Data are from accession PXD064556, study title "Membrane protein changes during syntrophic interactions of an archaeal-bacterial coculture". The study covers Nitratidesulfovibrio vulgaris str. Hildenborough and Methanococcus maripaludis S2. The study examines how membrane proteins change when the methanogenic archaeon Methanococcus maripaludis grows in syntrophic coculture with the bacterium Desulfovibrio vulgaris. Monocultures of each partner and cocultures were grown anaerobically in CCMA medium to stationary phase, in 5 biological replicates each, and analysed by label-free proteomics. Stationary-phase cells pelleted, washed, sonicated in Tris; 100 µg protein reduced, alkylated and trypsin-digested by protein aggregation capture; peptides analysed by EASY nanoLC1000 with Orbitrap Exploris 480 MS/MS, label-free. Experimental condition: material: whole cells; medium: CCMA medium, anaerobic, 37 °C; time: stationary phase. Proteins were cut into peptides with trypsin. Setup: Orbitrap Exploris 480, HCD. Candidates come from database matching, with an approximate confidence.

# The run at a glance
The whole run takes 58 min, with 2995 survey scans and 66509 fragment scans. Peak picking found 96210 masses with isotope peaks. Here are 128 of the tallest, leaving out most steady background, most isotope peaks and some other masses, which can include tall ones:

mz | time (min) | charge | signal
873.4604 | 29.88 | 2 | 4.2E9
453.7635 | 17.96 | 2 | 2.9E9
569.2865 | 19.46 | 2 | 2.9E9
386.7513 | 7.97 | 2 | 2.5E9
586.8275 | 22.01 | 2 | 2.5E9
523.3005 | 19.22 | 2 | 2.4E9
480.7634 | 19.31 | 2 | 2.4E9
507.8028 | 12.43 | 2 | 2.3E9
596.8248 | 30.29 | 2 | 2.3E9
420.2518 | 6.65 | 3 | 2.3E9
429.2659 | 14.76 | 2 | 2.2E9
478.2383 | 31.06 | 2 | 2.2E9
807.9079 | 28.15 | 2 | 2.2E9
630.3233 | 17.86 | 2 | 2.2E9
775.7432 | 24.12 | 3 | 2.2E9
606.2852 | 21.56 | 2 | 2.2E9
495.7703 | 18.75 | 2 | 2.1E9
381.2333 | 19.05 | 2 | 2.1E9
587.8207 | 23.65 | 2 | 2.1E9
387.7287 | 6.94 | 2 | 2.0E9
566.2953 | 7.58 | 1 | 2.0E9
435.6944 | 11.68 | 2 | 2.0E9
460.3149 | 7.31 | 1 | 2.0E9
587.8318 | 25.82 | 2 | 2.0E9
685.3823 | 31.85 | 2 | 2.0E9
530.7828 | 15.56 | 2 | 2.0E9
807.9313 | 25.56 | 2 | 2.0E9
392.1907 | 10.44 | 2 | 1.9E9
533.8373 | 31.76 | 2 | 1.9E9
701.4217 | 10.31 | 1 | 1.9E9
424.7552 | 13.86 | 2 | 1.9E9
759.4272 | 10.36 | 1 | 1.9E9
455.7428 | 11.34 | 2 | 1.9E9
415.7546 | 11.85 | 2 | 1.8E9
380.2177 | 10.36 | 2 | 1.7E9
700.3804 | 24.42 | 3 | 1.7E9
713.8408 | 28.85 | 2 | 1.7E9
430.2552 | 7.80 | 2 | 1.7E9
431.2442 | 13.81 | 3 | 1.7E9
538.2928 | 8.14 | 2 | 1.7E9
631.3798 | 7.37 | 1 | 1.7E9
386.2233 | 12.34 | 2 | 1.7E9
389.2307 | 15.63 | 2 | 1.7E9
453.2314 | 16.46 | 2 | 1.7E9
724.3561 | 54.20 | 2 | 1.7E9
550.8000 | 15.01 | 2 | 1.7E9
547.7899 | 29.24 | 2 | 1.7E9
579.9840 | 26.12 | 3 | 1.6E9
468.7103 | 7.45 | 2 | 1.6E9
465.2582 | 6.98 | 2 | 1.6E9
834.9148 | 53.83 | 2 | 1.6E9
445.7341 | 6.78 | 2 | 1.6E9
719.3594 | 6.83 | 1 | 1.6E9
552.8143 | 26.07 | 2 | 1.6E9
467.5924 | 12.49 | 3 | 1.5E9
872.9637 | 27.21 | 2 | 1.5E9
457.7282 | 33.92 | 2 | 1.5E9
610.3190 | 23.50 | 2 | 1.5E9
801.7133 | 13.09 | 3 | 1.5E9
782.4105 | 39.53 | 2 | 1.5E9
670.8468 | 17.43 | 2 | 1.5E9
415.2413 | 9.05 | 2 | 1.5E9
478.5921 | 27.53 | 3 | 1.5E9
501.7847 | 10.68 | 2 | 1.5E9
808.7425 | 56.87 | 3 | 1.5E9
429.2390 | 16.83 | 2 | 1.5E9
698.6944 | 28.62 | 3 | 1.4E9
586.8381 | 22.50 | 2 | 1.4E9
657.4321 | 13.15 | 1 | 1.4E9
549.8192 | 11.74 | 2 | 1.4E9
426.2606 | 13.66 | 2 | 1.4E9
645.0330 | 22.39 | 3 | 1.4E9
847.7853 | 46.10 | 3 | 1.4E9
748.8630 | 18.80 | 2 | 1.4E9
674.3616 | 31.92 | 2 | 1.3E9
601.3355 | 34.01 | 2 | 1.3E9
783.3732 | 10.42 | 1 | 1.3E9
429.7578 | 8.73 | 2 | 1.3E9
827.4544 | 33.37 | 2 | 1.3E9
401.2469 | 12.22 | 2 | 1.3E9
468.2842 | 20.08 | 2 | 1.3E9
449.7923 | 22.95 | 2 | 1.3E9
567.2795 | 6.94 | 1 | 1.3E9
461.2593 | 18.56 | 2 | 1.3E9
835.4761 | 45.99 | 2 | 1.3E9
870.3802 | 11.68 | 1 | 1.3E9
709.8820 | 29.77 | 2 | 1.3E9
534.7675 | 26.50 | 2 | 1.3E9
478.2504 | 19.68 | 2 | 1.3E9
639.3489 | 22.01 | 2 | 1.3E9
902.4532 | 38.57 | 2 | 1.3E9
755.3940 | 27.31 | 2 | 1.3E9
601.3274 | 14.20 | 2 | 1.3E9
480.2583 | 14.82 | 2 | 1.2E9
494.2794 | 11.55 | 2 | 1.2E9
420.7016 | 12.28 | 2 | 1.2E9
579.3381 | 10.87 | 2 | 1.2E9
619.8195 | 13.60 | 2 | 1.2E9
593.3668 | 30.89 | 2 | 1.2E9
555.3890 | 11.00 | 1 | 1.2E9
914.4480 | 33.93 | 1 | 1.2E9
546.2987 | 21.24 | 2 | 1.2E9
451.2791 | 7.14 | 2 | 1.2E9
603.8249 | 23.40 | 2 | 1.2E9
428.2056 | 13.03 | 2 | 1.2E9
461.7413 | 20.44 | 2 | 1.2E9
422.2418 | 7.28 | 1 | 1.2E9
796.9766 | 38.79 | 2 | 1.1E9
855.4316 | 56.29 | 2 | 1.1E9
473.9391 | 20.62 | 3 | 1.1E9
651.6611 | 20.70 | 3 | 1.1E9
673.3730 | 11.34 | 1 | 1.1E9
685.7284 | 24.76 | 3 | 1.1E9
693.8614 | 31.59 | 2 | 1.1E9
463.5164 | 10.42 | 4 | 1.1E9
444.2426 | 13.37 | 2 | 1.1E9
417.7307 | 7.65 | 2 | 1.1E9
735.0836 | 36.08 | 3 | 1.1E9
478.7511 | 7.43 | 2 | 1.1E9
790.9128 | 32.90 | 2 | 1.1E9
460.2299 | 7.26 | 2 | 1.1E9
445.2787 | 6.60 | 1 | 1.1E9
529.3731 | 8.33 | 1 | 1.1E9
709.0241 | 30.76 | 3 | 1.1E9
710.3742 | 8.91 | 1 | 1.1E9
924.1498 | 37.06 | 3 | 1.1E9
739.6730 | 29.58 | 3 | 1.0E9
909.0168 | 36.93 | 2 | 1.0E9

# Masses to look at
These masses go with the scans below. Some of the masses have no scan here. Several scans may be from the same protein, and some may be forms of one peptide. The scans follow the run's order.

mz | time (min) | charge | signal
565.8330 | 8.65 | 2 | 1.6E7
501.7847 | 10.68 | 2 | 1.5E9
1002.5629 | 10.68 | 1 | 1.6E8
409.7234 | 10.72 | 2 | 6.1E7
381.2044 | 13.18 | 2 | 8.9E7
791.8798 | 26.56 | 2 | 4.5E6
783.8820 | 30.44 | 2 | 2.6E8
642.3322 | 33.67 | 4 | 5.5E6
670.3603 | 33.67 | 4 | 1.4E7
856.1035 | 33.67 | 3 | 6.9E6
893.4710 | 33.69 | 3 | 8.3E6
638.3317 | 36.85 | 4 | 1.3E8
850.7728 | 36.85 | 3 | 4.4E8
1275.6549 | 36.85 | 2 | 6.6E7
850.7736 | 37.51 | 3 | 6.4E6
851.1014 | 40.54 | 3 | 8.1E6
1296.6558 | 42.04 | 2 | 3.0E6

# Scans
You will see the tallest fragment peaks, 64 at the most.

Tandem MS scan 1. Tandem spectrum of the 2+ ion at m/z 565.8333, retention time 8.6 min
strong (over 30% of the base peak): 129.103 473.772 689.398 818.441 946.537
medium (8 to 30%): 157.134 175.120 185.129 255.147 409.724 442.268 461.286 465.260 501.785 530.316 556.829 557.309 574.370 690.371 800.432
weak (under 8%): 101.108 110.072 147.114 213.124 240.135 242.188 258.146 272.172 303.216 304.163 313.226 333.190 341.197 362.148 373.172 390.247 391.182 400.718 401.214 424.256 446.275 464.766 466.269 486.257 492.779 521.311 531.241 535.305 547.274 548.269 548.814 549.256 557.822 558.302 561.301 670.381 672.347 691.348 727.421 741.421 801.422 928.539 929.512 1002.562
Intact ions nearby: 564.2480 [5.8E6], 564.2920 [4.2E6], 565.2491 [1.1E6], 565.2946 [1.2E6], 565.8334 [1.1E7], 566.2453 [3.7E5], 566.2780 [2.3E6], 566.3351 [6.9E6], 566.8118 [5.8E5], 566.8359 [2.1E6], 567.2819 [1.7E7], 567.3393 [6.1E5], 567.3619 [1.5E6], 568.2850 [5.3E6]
Ranking: {"ALKEDLASRK": "very strong"}
From: Sulfite reductase, dissimilatory-type subunit beta (dsvB, P45575, Nitratidesulfovibrio vulgaris)
Fragment ions:
immonium K 101.108
y1-H2O+ 129.103
y1+ 147.114
a2+ 157.134
b2+ 185.129
internal-KE-H2O 240.135
internal-LK 242.188
internal-KE 258.146
y2+ 303.216
b3+ 313.226
internal-KED 373.172
y3+ 390.247
y7-H2O++ 400.718
y7-NH3++ 401.214
y7++ 409.724
b4-H2O+ 424.256
b4+ 442.268
y4+ 461.286
y8-H2O++ 464.766
y8-NH3++ 465.260
y8++ 473.772
internal-LKED 486.257
b9++ 492.779
y9-H2O++ 521.311
y9++ 530.316
p-H2O++ 556.829
y5+ 574.370
b6+ 670.381
y6+ 689.398
b7+ 741.421
y7-H2O+ 800.432
y7-NH3+ 801.422
y7+ 818.441
y8-NH3+ 929.512
y8+ 946.537

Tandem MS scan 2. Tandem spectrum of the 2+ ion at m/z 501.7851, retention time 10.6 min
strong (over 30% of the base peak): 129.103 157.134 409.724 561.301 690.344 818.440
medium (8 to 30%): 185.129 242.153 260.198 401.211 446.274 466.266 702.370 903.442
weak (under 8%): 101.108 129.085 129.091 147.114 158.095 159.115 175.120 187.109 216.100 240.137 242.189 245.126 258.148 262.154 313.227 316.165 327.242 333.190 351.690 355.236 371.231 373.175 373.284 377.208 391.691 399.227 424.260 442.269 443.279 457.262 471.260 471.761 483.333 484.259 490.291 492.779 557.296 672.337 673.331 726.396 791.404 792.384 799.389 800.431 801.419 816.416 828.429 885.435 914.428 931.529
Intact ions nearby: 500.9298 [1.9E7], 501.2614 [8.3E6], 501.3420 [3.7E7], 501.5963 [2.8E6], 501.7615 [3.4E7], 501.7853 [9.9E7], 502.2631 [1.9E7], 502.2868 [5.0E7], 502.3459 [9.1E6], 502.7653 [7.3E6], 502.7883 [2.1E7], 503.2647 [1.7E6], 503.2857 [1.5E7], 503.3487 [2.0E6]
Compared with scan 1, the neutral mass is about 128.10 Da lighter. Recurring here: that scan's b2+, b3+ and b4+. Shifted by that mass: that scan's y2+ to 175.120 (y1+ here), y3+ to 262.154 (y2+ here), y4+ to 333.190 (y3+ here), y5+ to 446.274 (y4+ here), y6+ to 561.301 (y5+ here).
Ranking: {"ALKEDLASR": "very strong"}
From: Sulfite reductase, dissimilatory-type subunit beta (dsvB, P45575, Nitratidesulfovibrio vulgaris)
Fragment ions:
immonium K 101.108
a2+ 157.134
y1-NH3+ 158.095
y1+ 175.120
b2+ 185.129
internal-KE-H2O 240.137
internal-LK 242.189
y2-NH3+ 245.126
internal-KE 258.148
y2+ 262.154
b3+ 313.227
y3-NH3+ 316.165
y3+ 333.190
internal-LKE 371.231
internal-KED 373.175
y7-NH3++ 401.211
y7++ 409.724
b4-H2O+ 424.260
b4+ 442.269
y4+ 446.274
y8-H2O++ 457.262
y8++ 466.266
p-H2O++ 492.779
b5+ 557.296
y5+ 561.301
y6-H2O+ 672.337
y6+ 690.344
y7-H2O+ 800.431
y7-NH3+ 801.419
y7+ 818.440
y8+ 931.529
Further peaks fit a co-eluting peptide: VSNPDLTEK, 2+, precursor 501.76. Ions: y1+ 147.114, b2+ 187.109, y3+ 377.208, y4+ 490.291, y6+ 702.370, y7+ 816.416, y8+ 903.442

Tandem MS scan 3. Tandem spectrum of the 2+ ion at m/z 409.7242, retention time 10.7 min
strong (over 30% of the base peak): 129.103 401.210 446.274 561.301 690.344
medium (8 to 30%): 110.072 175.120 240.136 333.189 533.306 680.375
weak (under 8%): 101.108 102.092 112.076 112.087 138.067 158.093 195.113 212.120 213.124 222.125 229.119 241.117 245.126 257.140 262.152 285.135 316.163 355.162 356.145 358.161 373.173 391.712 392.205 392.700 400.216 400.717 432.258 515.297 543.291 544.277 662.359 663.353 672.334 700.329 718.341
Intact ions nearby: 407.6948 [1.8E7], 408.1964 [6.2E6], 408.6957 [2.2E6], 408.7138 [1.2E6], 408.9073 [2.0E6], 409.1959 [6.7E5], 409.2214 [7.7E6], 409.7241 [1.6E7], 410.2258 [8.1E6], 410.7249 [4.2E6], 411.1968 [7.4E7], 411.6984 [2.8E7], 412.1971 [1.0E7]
Relative to scan 2, the neutral mass is about 184.12 Da lighter. Shared peaks include scan 2's y1+, y2+, y3+, y4+, y5+ and y6+. Moved by the same mass: scan 2's b5+ to 373.173 (b3+ here).
Ranking: {"KEDLASR": "very strong"}
From: Sulfite reductase, dissimilatory-type subunit beta (dsvB, P45575, Nitratidesulfovibrio vulgaris)
Fragment ions:
a1+ 101.108
immonium R-NH3 112.087
y1-NH3+ 158.093
y1+ 175.120
internal-DL 229.119
b2-H2O+ 240.136
b2-NH3+ 241.117
y2-NH3+ 245.126
y2+ 262.152
y3-NH3+ 316.163
y3+ 333.189
b3-H2O+ 355.162
b3-NH3+ 356.145
internal-EDL 358.161
b3+ 373.173
p-H2O++ 400.717
p-NH3++ 401.210
y4+ 446.274
y5-H2O+ 543.291
y5-NH3+ 544.277
y5+ 561.301
y6-H2O+ 672.334
y6+ 690.344

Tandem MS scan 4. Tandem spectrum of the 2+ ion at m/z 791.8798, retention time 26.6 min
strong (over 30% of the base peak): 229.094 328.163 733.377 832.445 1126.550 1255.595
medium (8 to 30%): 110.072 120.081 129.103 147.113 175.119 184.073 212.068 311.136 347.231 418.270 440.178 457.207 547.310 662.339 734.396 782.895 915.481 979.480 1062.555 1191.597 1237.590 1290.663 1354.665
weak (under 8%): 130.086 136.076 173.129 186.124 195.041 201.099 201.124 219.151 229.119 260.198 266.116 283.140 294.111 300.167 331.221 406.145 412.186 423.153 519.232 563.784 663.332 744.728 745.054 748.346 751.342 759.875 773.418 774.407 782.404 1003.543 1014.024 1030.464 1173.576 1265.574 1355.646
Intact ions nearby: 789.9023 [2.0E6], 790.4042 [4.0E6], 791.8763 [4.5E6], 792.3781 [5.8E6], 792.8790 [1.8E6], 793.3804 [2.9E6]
Ranking: {"NNVEFM[+15.9949]VADEASLK": "very strong"}
From: Sulfite reductase, dissimilatory-type subunit beta (dsvB, P45575, Nitratidesulfovibrio vulgaris)
Fragment ions:
immonium F 120.081
y1-H2O+ 129.103
y1-NH3+ 130.086
y1+ 147.113
internal-SL-CO 173.129
a2+ 201.099
internal-SL 201.124
b2-NH3+ 212.068
b2+ 229.094
internal-VE 229.119
y2+ 260.198
a3+ 300.167
b3-NH3+ 311.136
b3+ 328.163
y3+ 347.231
y4+ 418.270
b4-NH3+ 440.178
b4+ 457.207
y5+ 547.310
y10++ 563.784
y6+ 662.339
y7+ 733.377
p-CH4SO++ 759.875
y8+ 832.445
y9-CH4SO+ 915.481
y9+ 979.480
y10-CH4SO+ 1062.555
y10+ 1126.550
y11-CH4SO+ 1191.597
y11-H2O+ 1237.590
y11+ 1255.595
y12-CH4SO+ 1290.663
y12+ 1354.665

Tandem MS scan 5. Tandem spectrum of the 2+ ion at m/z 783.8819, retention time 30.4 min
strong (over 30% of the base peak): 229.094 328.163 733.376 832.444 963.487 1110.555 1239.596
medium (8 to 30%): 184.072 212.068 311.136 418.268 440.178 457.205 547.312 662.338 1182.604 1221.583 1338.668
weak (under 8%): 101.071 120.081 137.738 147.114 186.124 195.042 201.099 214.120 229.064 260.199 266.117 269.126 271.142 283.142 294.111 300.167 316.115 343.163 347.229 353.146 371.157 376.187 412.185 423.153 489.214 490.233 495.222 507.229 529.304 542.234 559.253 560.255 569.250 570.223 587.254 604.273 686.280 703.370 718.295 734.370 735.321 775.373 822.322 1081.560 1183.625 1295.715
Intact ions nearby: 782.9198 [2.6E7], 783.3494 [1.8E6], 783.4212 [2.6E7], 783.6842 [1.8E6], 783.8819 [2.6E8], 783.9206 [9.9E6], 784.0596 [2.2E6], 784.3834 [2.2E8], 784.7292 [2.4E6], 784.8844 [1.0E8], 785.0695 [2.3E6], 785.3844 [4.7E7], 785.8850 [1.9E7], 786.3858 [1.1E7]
Relative to scan 4, the neutral mass is about 16.00 Da lighter. Recurring here: scan 4's y1+, y2+, y3+, y4+, y5+, y6+, y7+ and y8+. Shifted by that mass: that scan's y9+ to 963.487, y10+ to 1110.555, y11+ to 1239.596, y12+ to 1338.668.
Ranking: {"NNVEFMVADEASLK": "very strong"}
From: Sulfite reductase, dissimilatory-type subunit beta (dsvB, P45575, Nitratidesulfovibrio vulgaris)
Fragment ions:
immonium F 120.081
y1+ 147.114
internal-NV-CO 186.124
a2+ 201.099
b2-NH3+ 212.068
internal-NV 214.120
b2+ 229.094
y2+ 260.199
a3+ 300.167
b3-NH3+ 311.136
internal-ADE 316.115
b3+ 328.163
internal-NVE 343.163
y3+ 347.229
internal-VEF 376.187
y4+ 418.268
b4-NH3+ 440.178
b4+ 457.205
internal-NVEF 490.233
internal-VEFM 507.229
y5-H2O+ 529.304
y5+ 547.312
b5-NH3+ 587.254
b5+ 604.273
y6+ 662.338
b6-NH3+ 718.295
y7+ 733.376
b6+ 735.321
p-NH3++ 775.373
y8+ 832.444
y9+ 963.487
y10+ 1110.555
y11-H2O+ 1221.583
y11+ 1239.596
y12+ 1338.668

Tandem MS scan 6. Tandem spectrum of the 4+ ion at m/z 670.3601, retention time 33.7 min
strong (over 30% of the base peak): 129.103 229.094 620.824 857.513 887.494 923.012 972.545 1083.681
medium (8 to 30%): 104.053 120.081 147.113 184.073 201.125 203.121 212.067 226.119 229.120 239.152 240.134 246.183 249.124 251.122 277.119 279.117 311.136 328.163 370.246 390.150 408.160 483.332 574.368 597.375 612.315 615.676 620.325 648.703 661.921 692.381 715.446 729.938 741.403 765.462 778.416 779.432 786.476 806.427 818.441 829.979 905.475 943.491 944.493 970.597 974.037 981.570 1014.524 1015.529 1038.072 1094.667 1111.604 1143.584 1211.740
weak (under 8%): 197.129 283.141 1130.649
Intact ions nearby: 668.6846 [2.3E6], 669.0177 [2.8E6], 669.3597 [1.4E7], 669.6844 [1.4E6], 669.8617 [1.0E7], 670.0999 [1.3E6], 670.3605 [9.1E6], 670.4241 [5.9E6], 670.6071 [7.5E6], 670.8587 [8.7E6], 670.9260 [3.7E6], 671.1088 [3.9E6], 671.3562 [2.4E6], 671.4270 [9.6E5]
Relative to scan 5, this peptide measures about 1111.66 Da heavier. The peaks in common include scan 5's b2+, b3+ and y1+.
Ranking: {"NNVEFMVADEASLKALKEDLASRK": "strong"}
From: Sulfite reductase, dissimilatory-type subunit beta (dsvB, P45575, Nitratidesulfovibrio vulgaris)
Fragment ions:
immonium M 104.053
immonium F 120.081
y1-H2O+ 129.103
y1+ 147.113
internal-SL 201.125
b2-NH3+ 212.067
b2+ 229.094
internal-VE 229.120
internal-EF-CO 249.124
internal-FM-CO 251.122
internal-EF 277.119
internal-FM 279.117
b3-NH3+ 311.136
b3+ 328.163
internal-EFM-H2O 390.150
internal-EFM 408.160
y5+ 574.368
y17+++ 615.676
y18+++ 648.703
y19+++ 692.381
y13++ 729.938
y20+++ 741.403
y14++ 765.462
y7+ 818.441
y15++ 829.979
y16++ 887.494
y17++ 923.012
y18++ 972.545
y19++ 1038.072
y20++ 1111.604
y10+ 1130.649
Further peaks fit a co-eluting peptide: KQLLAALQDIVK, 2+, precursor 670.42. Ions: y2+ 246.183, b3+ 370.246, b4+ 483.332, y7+ 786.476, y8+ 857.513, y9+ 970.597, y10+ 1083.681, b10+ 1094.667, y11+ 1211.740

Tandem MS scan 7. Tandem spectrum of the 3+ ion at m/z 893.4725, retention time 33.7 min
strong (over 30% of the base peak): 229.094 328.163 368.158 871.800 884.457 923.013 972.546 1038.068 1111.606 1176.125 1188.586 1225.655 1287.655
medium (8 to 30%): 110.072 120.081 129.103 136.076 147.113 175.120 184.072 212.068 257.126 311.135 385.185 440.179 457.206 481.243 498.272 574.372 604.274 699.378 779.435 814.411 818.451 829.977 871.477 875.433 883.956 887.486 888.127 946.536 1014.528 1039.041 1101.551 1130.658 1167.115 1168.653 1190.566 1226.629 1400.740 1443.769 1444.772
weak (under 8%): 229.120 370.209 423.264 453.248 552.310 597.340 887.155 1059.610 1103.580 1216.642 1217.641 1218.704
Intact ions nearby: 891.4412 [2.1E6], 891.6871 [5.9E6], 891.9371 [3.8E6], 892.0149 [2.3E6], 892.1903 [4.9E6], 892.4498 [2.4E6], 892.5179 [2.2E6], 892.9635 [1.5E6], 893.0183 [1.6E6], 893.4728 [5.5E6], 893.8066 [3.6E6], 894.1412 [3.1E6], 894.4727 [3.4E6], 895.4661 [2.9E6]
The same neutral mass as scan 6, in a different charge state and at about the same time. Recurring here: scan 6's y7+, y10+, y15++, y16++, y17++, y18++, y19++ and y20++.
Ranking: {"NNVEFMVADEASLKALKEDLASRK": "very strong"}
From: Sulfite reductase, dissimilatory-type subunit beta (dsvB, P45575, Nitratidesulfovibrio vulgaris)
Fragment ions:
immonium F 120.081
y1-H2O+ 129.103
y1+ 147.113
b2-NH3+ 212.068
b2+ 229.094
internal-VE 229.120
b3-NH3+ 311.135
b3+ 328.163
b4-NH3+ 440.179
b4+ 457.206
y5+ 574.372
b5+ 604.274
y7+ 818.451
y15++ 829.977
y16++ 887.486
y17++ 923.013
y8+ 946.536
y18++ 972.546
y19++ 1038.068
y9+ 1059.610
y20++ 1111.606
y10+ 1130.658
y21-H2O++ 1167.115
y21++ 1176.125
b22++ 1188.586
y22-H2O++ 1216.642
y22++ 1225.655

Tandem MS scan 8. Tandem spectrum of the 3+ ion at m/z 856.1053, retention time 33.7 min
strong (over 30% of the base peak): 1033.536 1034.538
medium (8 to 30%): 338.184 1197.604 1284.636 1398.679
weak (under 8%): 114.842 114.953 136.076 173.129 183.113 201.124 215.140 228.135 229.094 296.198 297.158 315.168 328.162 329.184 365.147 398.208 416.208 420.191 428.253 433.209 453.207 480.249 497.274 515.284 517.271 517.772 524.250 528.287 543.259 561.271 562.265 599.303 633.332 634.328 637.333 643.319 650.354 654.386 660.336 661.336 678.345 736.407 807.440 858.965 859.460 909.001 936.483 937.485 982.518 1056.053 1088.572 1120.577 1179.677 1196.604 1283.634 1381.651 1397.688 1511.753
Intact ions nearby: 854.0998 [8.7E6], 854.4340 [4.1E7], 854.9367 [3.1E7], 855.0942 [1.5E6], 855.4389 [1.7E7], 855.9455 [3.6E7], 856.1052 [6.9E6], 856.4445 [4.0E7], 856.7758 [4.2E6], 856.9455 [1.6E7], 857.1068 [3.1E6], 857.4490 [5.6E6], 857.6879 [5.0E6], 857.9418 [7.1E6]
Ranking: {"NNVEFM[+15.9949]VADEASLKALKEDLASR": "weak"}
From: Sulfite reductase, dissimilatory-type subunit beta (dsvB, P45575, Nitratidesulfovibrio vulgaris), if the peptide is right
Fragment ions:
b2+ 229.094
b3+ 328.162
y16++ 858.965
y16++ M+1 859.460
b22++ 1196.604
Further peaks fit a co-eluting peptide: VTLNSYPEAVIADYR, 2+, precursor 855.94. Ions: b2+ 201.124, y2+ 338.184, b4+ 428.253, y3+ 453.207, b5+ 515.284, y4+ 524.250, y5+ 637.333, b6+ 678.345, y7+ 807.440, y8+ 936.483, y9+ 1033.536, y11+ 1283.634

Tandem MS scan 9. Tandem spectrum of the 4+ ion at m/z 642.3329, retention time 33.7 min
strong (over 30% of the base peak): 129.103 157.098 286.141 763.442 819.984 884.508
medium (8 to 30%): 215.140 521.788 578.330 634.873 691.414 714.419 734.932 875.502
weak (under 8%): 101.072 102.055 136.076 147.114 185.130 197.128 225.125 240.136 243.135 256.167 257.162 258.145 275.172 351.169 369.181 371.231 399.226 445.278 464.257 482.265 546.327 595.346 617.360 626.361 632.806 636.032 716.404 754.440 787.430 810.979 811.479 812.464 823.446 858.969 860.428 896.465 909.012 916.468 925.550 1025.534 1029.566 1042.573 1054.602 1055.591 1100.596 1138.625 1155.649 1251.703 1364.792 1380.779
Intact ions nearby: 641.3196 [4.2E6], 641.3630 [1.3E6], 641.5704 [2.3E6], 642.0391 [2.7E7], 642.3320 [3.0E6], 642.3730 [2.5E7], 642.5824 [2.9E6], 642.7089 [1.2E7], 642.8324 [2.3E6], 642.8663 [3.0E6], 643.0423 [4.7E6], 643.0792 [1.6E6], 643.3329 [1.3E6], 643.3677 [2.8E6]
Ranking: {"NNVEFM[+15.9949]VADEASLKALKEDLASR": "weak"}
From: Sulfite reductase, dissimilatory-type subunit beta (dsvB, P45575, Nitratidesulfovibrio vulgaris), if the peptide is right
Fragment ions:
immonium E 102.055
y15++ 823.446
y16++ 858.969
Further peaks fit a co-eluting peptide: GVEIGSLLLGRDPATGLQK, 3+, precursor 642.04. Ions: y1+ 147.114, b2+ 157.098, y2+ 275.172, b3+ 286.141, b4+ 399.226, y4+ 445.278, y5+ 546.327, y6+ 617.360, y7+ 714.419, y11+ 1155.649

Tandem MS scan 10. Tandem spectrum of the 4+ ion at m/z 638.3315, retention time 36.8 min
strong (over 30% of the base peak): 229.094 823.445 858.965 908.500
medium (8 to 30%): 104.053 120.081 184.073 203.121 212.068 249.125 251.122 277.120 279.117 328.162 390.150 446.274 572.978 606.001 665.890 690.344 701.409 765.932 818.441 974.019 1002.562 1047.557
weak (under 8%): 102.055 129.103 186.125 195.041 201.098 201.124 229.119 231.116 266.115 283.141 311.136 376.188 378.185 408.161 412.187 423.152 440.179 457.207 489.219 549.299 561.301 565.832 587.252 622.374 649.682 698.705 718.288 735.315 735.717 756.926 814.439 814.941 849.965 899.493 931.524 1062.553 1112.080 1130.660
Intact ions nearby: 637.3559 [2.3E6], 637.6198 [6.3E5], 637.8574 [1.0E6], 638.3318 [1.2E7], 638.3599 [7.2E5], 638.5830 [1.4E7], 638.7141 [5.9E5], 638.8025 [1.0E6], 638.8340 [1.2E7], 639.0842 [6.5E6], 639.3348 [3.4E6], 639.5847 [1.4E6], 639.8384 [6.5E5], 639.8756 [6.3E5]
Against scan 7, this peptide measures about 128.10 Da lighter. Shared peaks include scan 7's b2+, b3+ and b4+. Shifted by that mass: that scan's y5+ to 446.274 (y4+ here), y7+ to 690.344 (y6+ here), y8+ to 818.441 (y7+ here), y9+ to 931.524 (y8+ here), y10+ to 1002.562 (y9+ here).
Ranking: {"NNVEFMVADEASLKALKEDLASR": "very strong"}
From: Sulfite reductase, dissimilatory-type subunit beta (dsvB, P45575, Nitratidesulfovibrio vulgaris)
Fragment ions:
immonium E 102.055
immonium M 104.053
immonium F 120.081
a2+ 201.098
internal-SL 201.124
internal-MV-CO 203.121
b2-NH3+ 212.068
b2+ 229.094
internal-VE 229.119
internal-MV 231.116
internal-EF-CO 249.125
internal-FM-CO 251.122
internal-EF 277.120
internal-FM 279.117
b3-NH3+ 311.136
b3+ 328.162
internal-VEF 376.188
internal-FMV 378.185
internal-EFM-H2O 390.150
internal-EFM 408.161
b4-NH3+ 440.179
y4+ 446.274
b4+ 457.207
y15+++ 549.299
y5+ 561.301
y10++ 565.832
y16+++ 572.978
b5-NH3+ 587.252
y17+++ 606.001
y11++ 622.374
y18+++ 649.682
y12++ 665.890
y6+ 690.344
y19+++ 698.705
y13++ 701.409
b6-NH3+ 718.288
b6+ 735.315
y14-H2O++ 756.926
y14++ 765.932
y15-H2O++ 814.439
y15-H2O++ M+1 814.941
y7+ 818.441
y15++ 823.445
y16-H2O++ 849.965
y16++ 858.965
y17-H2O++ 899.493
y17++ 908.500
y8+ 931.524
y18++ 974.019
y9+ 1002.562
y19++ 1047.557
y20++ 1112.080
y10+ 1130.660

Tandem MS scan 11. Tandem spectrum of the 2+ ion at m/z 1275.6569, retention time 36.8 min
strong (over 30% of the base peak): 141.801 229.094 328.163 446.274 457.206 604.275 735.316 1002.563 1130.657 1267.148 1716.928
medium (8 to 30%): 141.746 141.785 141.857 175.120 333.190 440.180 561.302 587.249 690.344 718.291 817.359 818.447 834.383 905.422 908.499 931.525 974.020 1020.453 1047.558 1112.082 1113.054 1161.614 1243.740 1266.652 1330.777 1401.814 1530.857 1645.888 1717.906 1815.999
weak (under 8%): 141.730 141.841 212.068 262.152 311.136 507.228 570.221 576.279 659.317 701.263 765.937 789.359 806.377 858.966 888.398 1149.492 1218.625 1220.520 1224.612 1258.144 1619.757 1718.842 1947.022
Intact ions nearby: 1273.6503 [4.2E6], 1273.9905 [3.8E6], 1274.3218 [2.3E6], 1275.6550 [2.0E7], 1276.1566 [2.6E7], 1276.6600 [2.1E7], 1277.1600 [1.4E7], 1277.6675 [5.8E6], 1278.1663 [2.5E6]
The same neutral mass as scan 10, in a different charge state and at about the same time. Shared peaks include that scan's y9+, y10+, y14++, y16++, y17++, y18++, y19++ and y20++.
Ranking: {"NNVEFMVADEASLKALKEDLASR": "very strong"}
From: Sulfite reductase, dissimilatory-type subunit beta (dsvB, P45575, Nitratidesulfovibrio vulgaris)
Fragment ions:
y1+ 175.120
b2-NH3+ 212.068
b2+ 229.094
y2+ 262.152
b3-NH3+ 311.136
b3+ 328.163
y3+ 333.190
b4-NH3+ 440.180
y4+ 446.274
b4+ 457.206
internal-VEFM 507.228
y5+ 561.302
a5+ 576.279
b5-NH3+ 587.249
b5+ 604.275
y6+ 690.344
b6-NH3+ 718.291
b6+ 735.316
y14++ 765.937
b7-NH3+ 817.359
y7+ 818.447
b7+ 834.383
y16++ 858.966
b8-NH3+ 888.398
b8+ 905.422
y17++ 908.499
y8+ 931.525
y18++ 974.020
y9+ 1002.563
b9+ 1020.453
y19++ 1047.558
y20++ 1112.082
y10+ 1130.657
b10+ 1149.492
y21++ 1161.614
y22++ 1218.625
b11+ 1220.520
y11+ 1243.740
p-H2O++ 1266.652
p-NH3++ 1267.148
y12+ 1330.777
y13+ 1401.814
y14+ 1530.857
y15+ 1645.888
y16+ 1716.928
y17+ 1815.999
y18+ 1947.022

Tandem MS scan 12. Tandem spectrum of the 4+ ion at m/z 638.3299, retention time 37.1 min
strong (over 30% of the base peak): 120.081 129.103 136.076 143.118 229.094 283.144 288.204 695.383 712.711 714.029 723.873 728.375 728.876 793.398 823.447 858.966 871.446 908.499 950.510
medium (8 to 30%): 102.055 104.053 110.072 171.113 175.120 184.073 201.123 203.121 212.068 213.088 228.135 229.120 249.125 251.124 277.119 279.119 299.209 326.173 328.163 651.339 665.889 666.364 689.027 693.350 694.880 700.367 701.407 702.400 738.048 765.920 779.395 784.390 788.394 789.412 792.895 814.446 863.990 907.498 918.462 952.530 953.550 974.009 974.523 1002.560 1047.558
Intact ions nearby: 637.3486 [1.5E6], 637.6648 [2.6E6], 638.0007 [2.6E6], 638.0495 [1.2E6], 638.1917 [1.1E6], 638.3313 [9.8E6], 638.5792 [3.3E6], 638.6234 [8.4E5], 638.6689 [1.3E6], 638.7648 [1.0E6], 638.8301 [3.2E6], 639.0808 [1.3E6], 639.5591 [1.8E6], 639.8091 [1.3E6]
Same precursor as scan 10 and at about the same time. Recurring here: that scan's y12++, y13++, y14++, y15++, y16++, y17++, y18++ and y19++.
Ranking: {"NNVEFMVADEASLKALKEDLASR": "very strong"}
From: Sulfite reductase, dissimilatory-type subunit beta (dsvB, P45575, Nitratidesulfovibrio vulgaris)
Fragment ions:
immonium E 102.055
immonium M 104.053
immonium F 120.081
y1+ 175.120
b2-NH3+ 212.068
b2+ 229.094
b3+ 328.163
y12++ 665.889
y13++ 701.407
y14++ 765.920
y15-H2O++ 814.446
y15++ 823.447
y16++ 858.966
y17++ 908.499
y18++ 974.009
y9+ 1002.560
y19++ 1047.558

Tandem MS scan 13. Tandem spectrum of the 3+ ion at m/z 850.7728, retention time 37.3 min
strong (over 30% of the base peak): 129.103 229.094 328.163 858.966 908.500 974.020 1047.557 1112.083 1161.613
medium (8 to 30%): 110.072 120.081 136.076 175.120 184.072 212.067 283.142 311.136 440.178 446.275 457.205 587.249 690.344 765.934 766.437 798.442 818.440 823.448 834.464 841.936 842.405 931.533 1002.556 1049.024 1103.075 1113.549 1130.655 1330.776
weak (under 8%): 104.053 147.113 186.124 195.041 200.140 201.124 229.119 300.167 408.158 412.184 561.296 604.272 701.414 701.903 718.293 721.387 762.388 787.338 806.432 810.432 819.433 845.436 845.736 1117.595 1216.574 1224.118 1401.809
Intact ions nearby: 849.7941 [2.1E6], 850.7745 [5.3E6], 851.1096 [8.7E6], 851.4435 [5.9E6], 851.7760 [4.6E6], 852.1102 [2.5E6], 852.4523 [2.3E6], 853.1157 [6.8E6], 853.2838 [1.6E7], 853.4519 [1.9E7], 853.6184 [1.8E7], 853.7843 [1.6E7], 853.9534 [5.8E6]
The same neutral mass as scan 10, at another charge. Recurring here: scan 10's y13++, y14++, y15++, y16++, y17++, y18++, y19++ and y20++.
Ranking: {"NNVEFMVADEASLKALKEDLASR": "very strong"}
From: Sulfite reductase, dissimilatory-type subunit beta (dsvB, P45575, Nitratidesulfovibrio vulgaris)
Fragment ions:
immonium M 104.053
immonium F 120.081
y1+ 175.120
internal-KA 200.140
internal-SL 201.124
b2-NH3+ 212.067
b2+ 229.094
internal-VE 229.119
a3+ 300.167
b3-NH3+ 311.136
b3+ 328.163
internal-EFM 408.158
b4-NH3+ 440.178
y4+ 446.275
b4+ 457.205
y5+ 561.296
b5-NH3+ 587.249
b5+ 604.272
y6+ 690.344
y13++ 701.414
b6-NH3+ 718.293
y14++ 765.934
y14++ M+1 766.437
y7+ 818.440
y15++ 823.448
y16++ 858.966
y17++ 908.500
y8+ 931.533
y18++ 974.020
y9+ 1002.556
y19++ 1047.557
y20-H2O++ 1103.075
y20++ 1112.083
y10+ 1130.655
y21++ 1161.613
y12+ 1330.776
y13+ 1401.809

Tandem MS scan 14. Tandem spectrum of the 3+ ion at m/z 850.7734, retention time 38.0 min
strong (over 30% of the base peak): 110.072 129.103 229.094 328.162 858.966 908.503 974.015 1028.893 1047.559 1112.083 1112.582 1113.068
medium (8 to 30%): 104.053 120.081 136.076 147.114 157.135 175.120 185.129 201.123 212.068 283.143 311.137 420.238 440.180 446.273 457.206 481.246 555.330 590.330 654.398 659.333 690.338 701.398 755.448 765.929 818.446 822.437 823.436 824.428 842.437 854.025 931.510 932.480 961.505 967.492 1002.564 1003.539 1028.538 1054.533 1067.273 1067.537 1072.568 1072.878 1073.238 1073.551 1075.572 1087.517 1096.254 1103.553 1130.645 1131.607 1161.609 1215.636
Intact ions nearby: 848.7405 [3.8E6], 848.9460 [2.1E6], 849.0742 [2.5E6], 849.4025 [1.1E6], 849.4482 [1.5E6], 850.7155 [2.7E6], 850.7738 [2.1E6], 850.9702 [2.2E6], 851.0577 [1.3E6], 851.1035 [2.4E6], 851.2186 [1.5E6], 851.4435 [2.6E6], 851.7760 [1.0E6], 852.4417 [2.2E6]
Same neutral mass as scan 11, in a different charge state. The peaks in common include scan 11's y10+, y14++, y16++, y17++, y18++, y19++, y20++ and y21++.
Ranking: {"NNVEFMVADEASLKALKEDLASR": "very strong"}
From: Sulfite reductase, dissimilatory-type subunit beta (dsvB, P45575, Nitratidesulfovibrio vulgaris)
Fragment ions:
immonium M 104.053
immonium F 120.081
internal-AL-CO 157.135
y1+ 175.120
internal-AL 185.129
internal-SL 201.123
b2-NH3+ 212.068
b2+ 229.094
b3-NH3+ 311.137
b3+ 328.162
b4-NH3+ 440.180
y4+ 446.273
b4+ 457.206
y6+ 690.338
y13++ 701.398
y14++ 765.929
y7+ 818.446
y15++ 823.436
y16++ 858.966
y17++ 908.503
y8+ 931.510
y18++ 974.015
y9+ 1002.564
y19++ 1047.559
y20-NH3++ 1103.553
y20++ 1112.083
y20++ M+1 1112.582
y10+ 1130.645
y21++ 1161.609

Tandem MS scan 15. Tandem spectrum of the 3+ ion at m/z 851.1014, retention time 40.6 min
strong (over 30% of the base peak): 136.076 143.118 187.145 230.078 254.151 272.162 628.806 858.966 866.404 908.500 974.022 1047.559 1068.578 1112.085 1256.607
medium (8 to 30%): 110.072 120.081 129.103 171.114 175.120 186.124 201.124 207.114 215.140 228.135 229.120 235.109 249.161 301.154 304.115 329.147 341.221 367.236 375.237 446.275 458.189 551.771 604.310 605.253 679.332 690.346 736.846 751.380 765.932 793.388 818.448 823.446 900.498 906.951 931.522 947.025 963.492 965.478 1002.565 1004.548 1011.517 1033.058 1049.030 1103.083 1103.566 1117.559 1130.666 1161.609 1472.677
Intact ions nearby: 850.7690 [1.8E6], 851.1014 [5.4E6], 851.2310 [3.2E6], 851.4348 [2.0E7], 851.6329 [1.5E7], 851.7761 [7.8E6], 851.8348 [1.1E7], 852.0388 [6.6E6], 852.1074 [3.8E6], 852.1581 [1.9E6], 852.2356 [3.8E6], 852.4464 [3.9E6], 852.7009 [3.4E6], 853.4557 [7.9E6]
Compared with scan 11, this peptide measures about 0.98 Da heavier. Shared peaks include that scan's y10+, y14++, y16++, y17++, y18++, y19++, y20++ and y21++. Moved by the same mass: that scan's b2+ to 230.078, b3+ to 329.147, b4+ to 458.189.
Ranking: {"N[+0.9840]NVEFMVADEASLKALKEDLASR": "weak", "NN[+0.9840]VEFMVADEASLKALKEDLASR": "weak"}
From: Sulfite reductase, dissimilatory-type subunit beta (dsvB, P45575, Nitratidesulfovibrio vulgaris)
Fragment ions (top candidate):
immonium F 120.081
internal-VA-CO 143.118
internal-VA 171.114
y1+ 175.120
internal-SL 201.124
internal-VE 229.120
b2+ 230.078
internal-ASL-H2O 254.151
internal-ASL 272.162
a3+ 301.154
b3+ 329.147
y4+ 446.275
b4+ 458.189
y6+ 690.346
y14++ 765.932
y7+ 818.448
y15++ 823.446
y16++ 858.966
y17++ 908.500
y8+ 931.522
y18++ 974.022
y9+ 1002.565
y19++ 1047.559
y20-NH3++ 1103.566
y20++ 1112.085
y10+ 1130.666
y21++ 1161.609

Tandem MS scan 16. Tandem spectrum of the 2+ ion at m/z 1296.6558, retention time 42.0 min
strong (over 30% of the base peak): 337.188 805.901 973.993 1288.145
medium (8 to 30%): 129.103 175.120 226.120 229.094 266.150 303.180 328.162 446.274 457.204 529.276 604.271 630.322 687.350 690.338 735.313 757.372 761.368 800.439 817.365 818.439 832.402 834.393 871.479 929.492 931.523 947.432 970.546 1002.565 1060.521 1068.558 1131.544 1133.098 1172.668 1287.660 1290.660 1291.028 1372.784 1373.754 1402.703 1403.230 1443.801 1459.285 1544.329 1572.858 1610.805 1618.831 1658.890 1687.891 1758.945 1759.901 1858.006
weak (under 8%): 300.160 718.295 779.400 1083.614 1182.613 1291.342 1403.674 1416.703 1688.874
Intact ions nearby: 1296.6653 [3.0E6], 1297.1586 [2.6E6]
Against scan 11, this peptide measures about 42.00 Da heavier. Recurring here: that scan's b6+, b7+, y1+, y4+, y6+, y7+, y8+ and y9+. Moved by the same mass: scan 11's y10+ to 1172.668, y12+ to 1372.784, y13+ to 1443.801, y14+ to 1572.858, y15+ to 1687.891.
Ranking: {"NNVEFMVADEASLK[+42.0106]ALKEDLASR": "very strong"}
From: Sulfite reductase, dissimilatory-type subunit beta (dsvB, P45575, Nitratidesulfovibrio vulgaris)
Fragment ions:
y1+ 175.120
b2+ 229.094
b3+ 328.162
y4+ 446.274
b4+ 457.204
b5+ 604.271
y6+ 690.338
b6-NH3+ 718.295
b6+ 735.313
y7-H2O+ 800.439
b7-NH3+ 817.365
y7+ 818.439
b7+ 834.393
y17++ 929.492
y8+ 931.523
y9+ 1002.565
y19++ 1068.558
y10+ 1172.668
y21++ 1182.613
p-H2O++ 1287.660
p-NH3++ 1288.145
y12+ 1372.784
y13+ 1443.801
y14+ 1572.858
y15+ 1687.891
y16+ 1758.945
y17+ 1858.006

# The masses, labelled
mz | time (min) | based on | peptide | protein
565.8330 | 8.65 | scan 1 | ALKEDLASRK | dsvB
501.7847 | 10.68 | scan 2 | ALKEDLASR | dsvB
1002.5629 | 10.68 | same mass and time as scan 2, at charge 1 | ALKEDLASR | dsvB
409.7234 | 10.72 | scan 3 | KEDLASR | dsvB
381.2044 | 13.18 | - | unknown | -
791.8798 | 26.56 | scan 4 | NNVEFM[+15.9949]VADEASLK | dsvB
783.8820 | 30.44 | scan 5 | NNVEFMVADEASLK | dsvB
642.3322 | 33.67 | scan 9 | NNVEFM[+15.9949]VADEASLKALKEDLASR (uncertain) | dsvB, if the peptide is right
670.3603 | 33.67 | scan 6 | NNVEFMVADEASLKALKEDLASRK | dsvB
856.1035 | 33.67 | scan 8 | NNVEFM[+15.9949]VADEASLKALKEDLASR (uncertain) | dsvB, if the peptide is right
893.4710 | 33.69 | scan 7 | NNVEFMVADEASLKALKEDLASRK | dsvB
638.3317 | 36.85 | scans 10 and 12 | NNVEFMVADEASLKALKEDLASR | dsvB
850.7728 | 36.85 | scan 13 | NNVEFMVADEASLKALKEDLASR | dsvB
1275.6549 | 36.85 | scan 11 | NNVEFMVADEASLKALKEDLASR | dsvB
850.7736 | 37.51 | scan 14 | NNVEFMVADEASLKALKEDLASR | dsvB
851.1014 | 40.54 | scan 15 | N[+0.9840]NVEFMVADEASLKALKEDLASR (site uncertain) | dsvB
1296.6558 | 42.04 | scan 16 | NNVEFMVADEASLK[+42.0106]ALKEDLASR | dsvB

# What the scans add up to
- Scans 1, 2, 3, 4, 5, 6, 7, 10, 11, 12, 13, 14, 15 and 16: 6 peptides of Sulfite reductase, dissimilatory-type subunit beta (dsvB, P45575, Nitratidesulfovibrio vulgaris). These scans cover residues 99-122 of its 381 residues. Scans 8 and 9 may belong here too.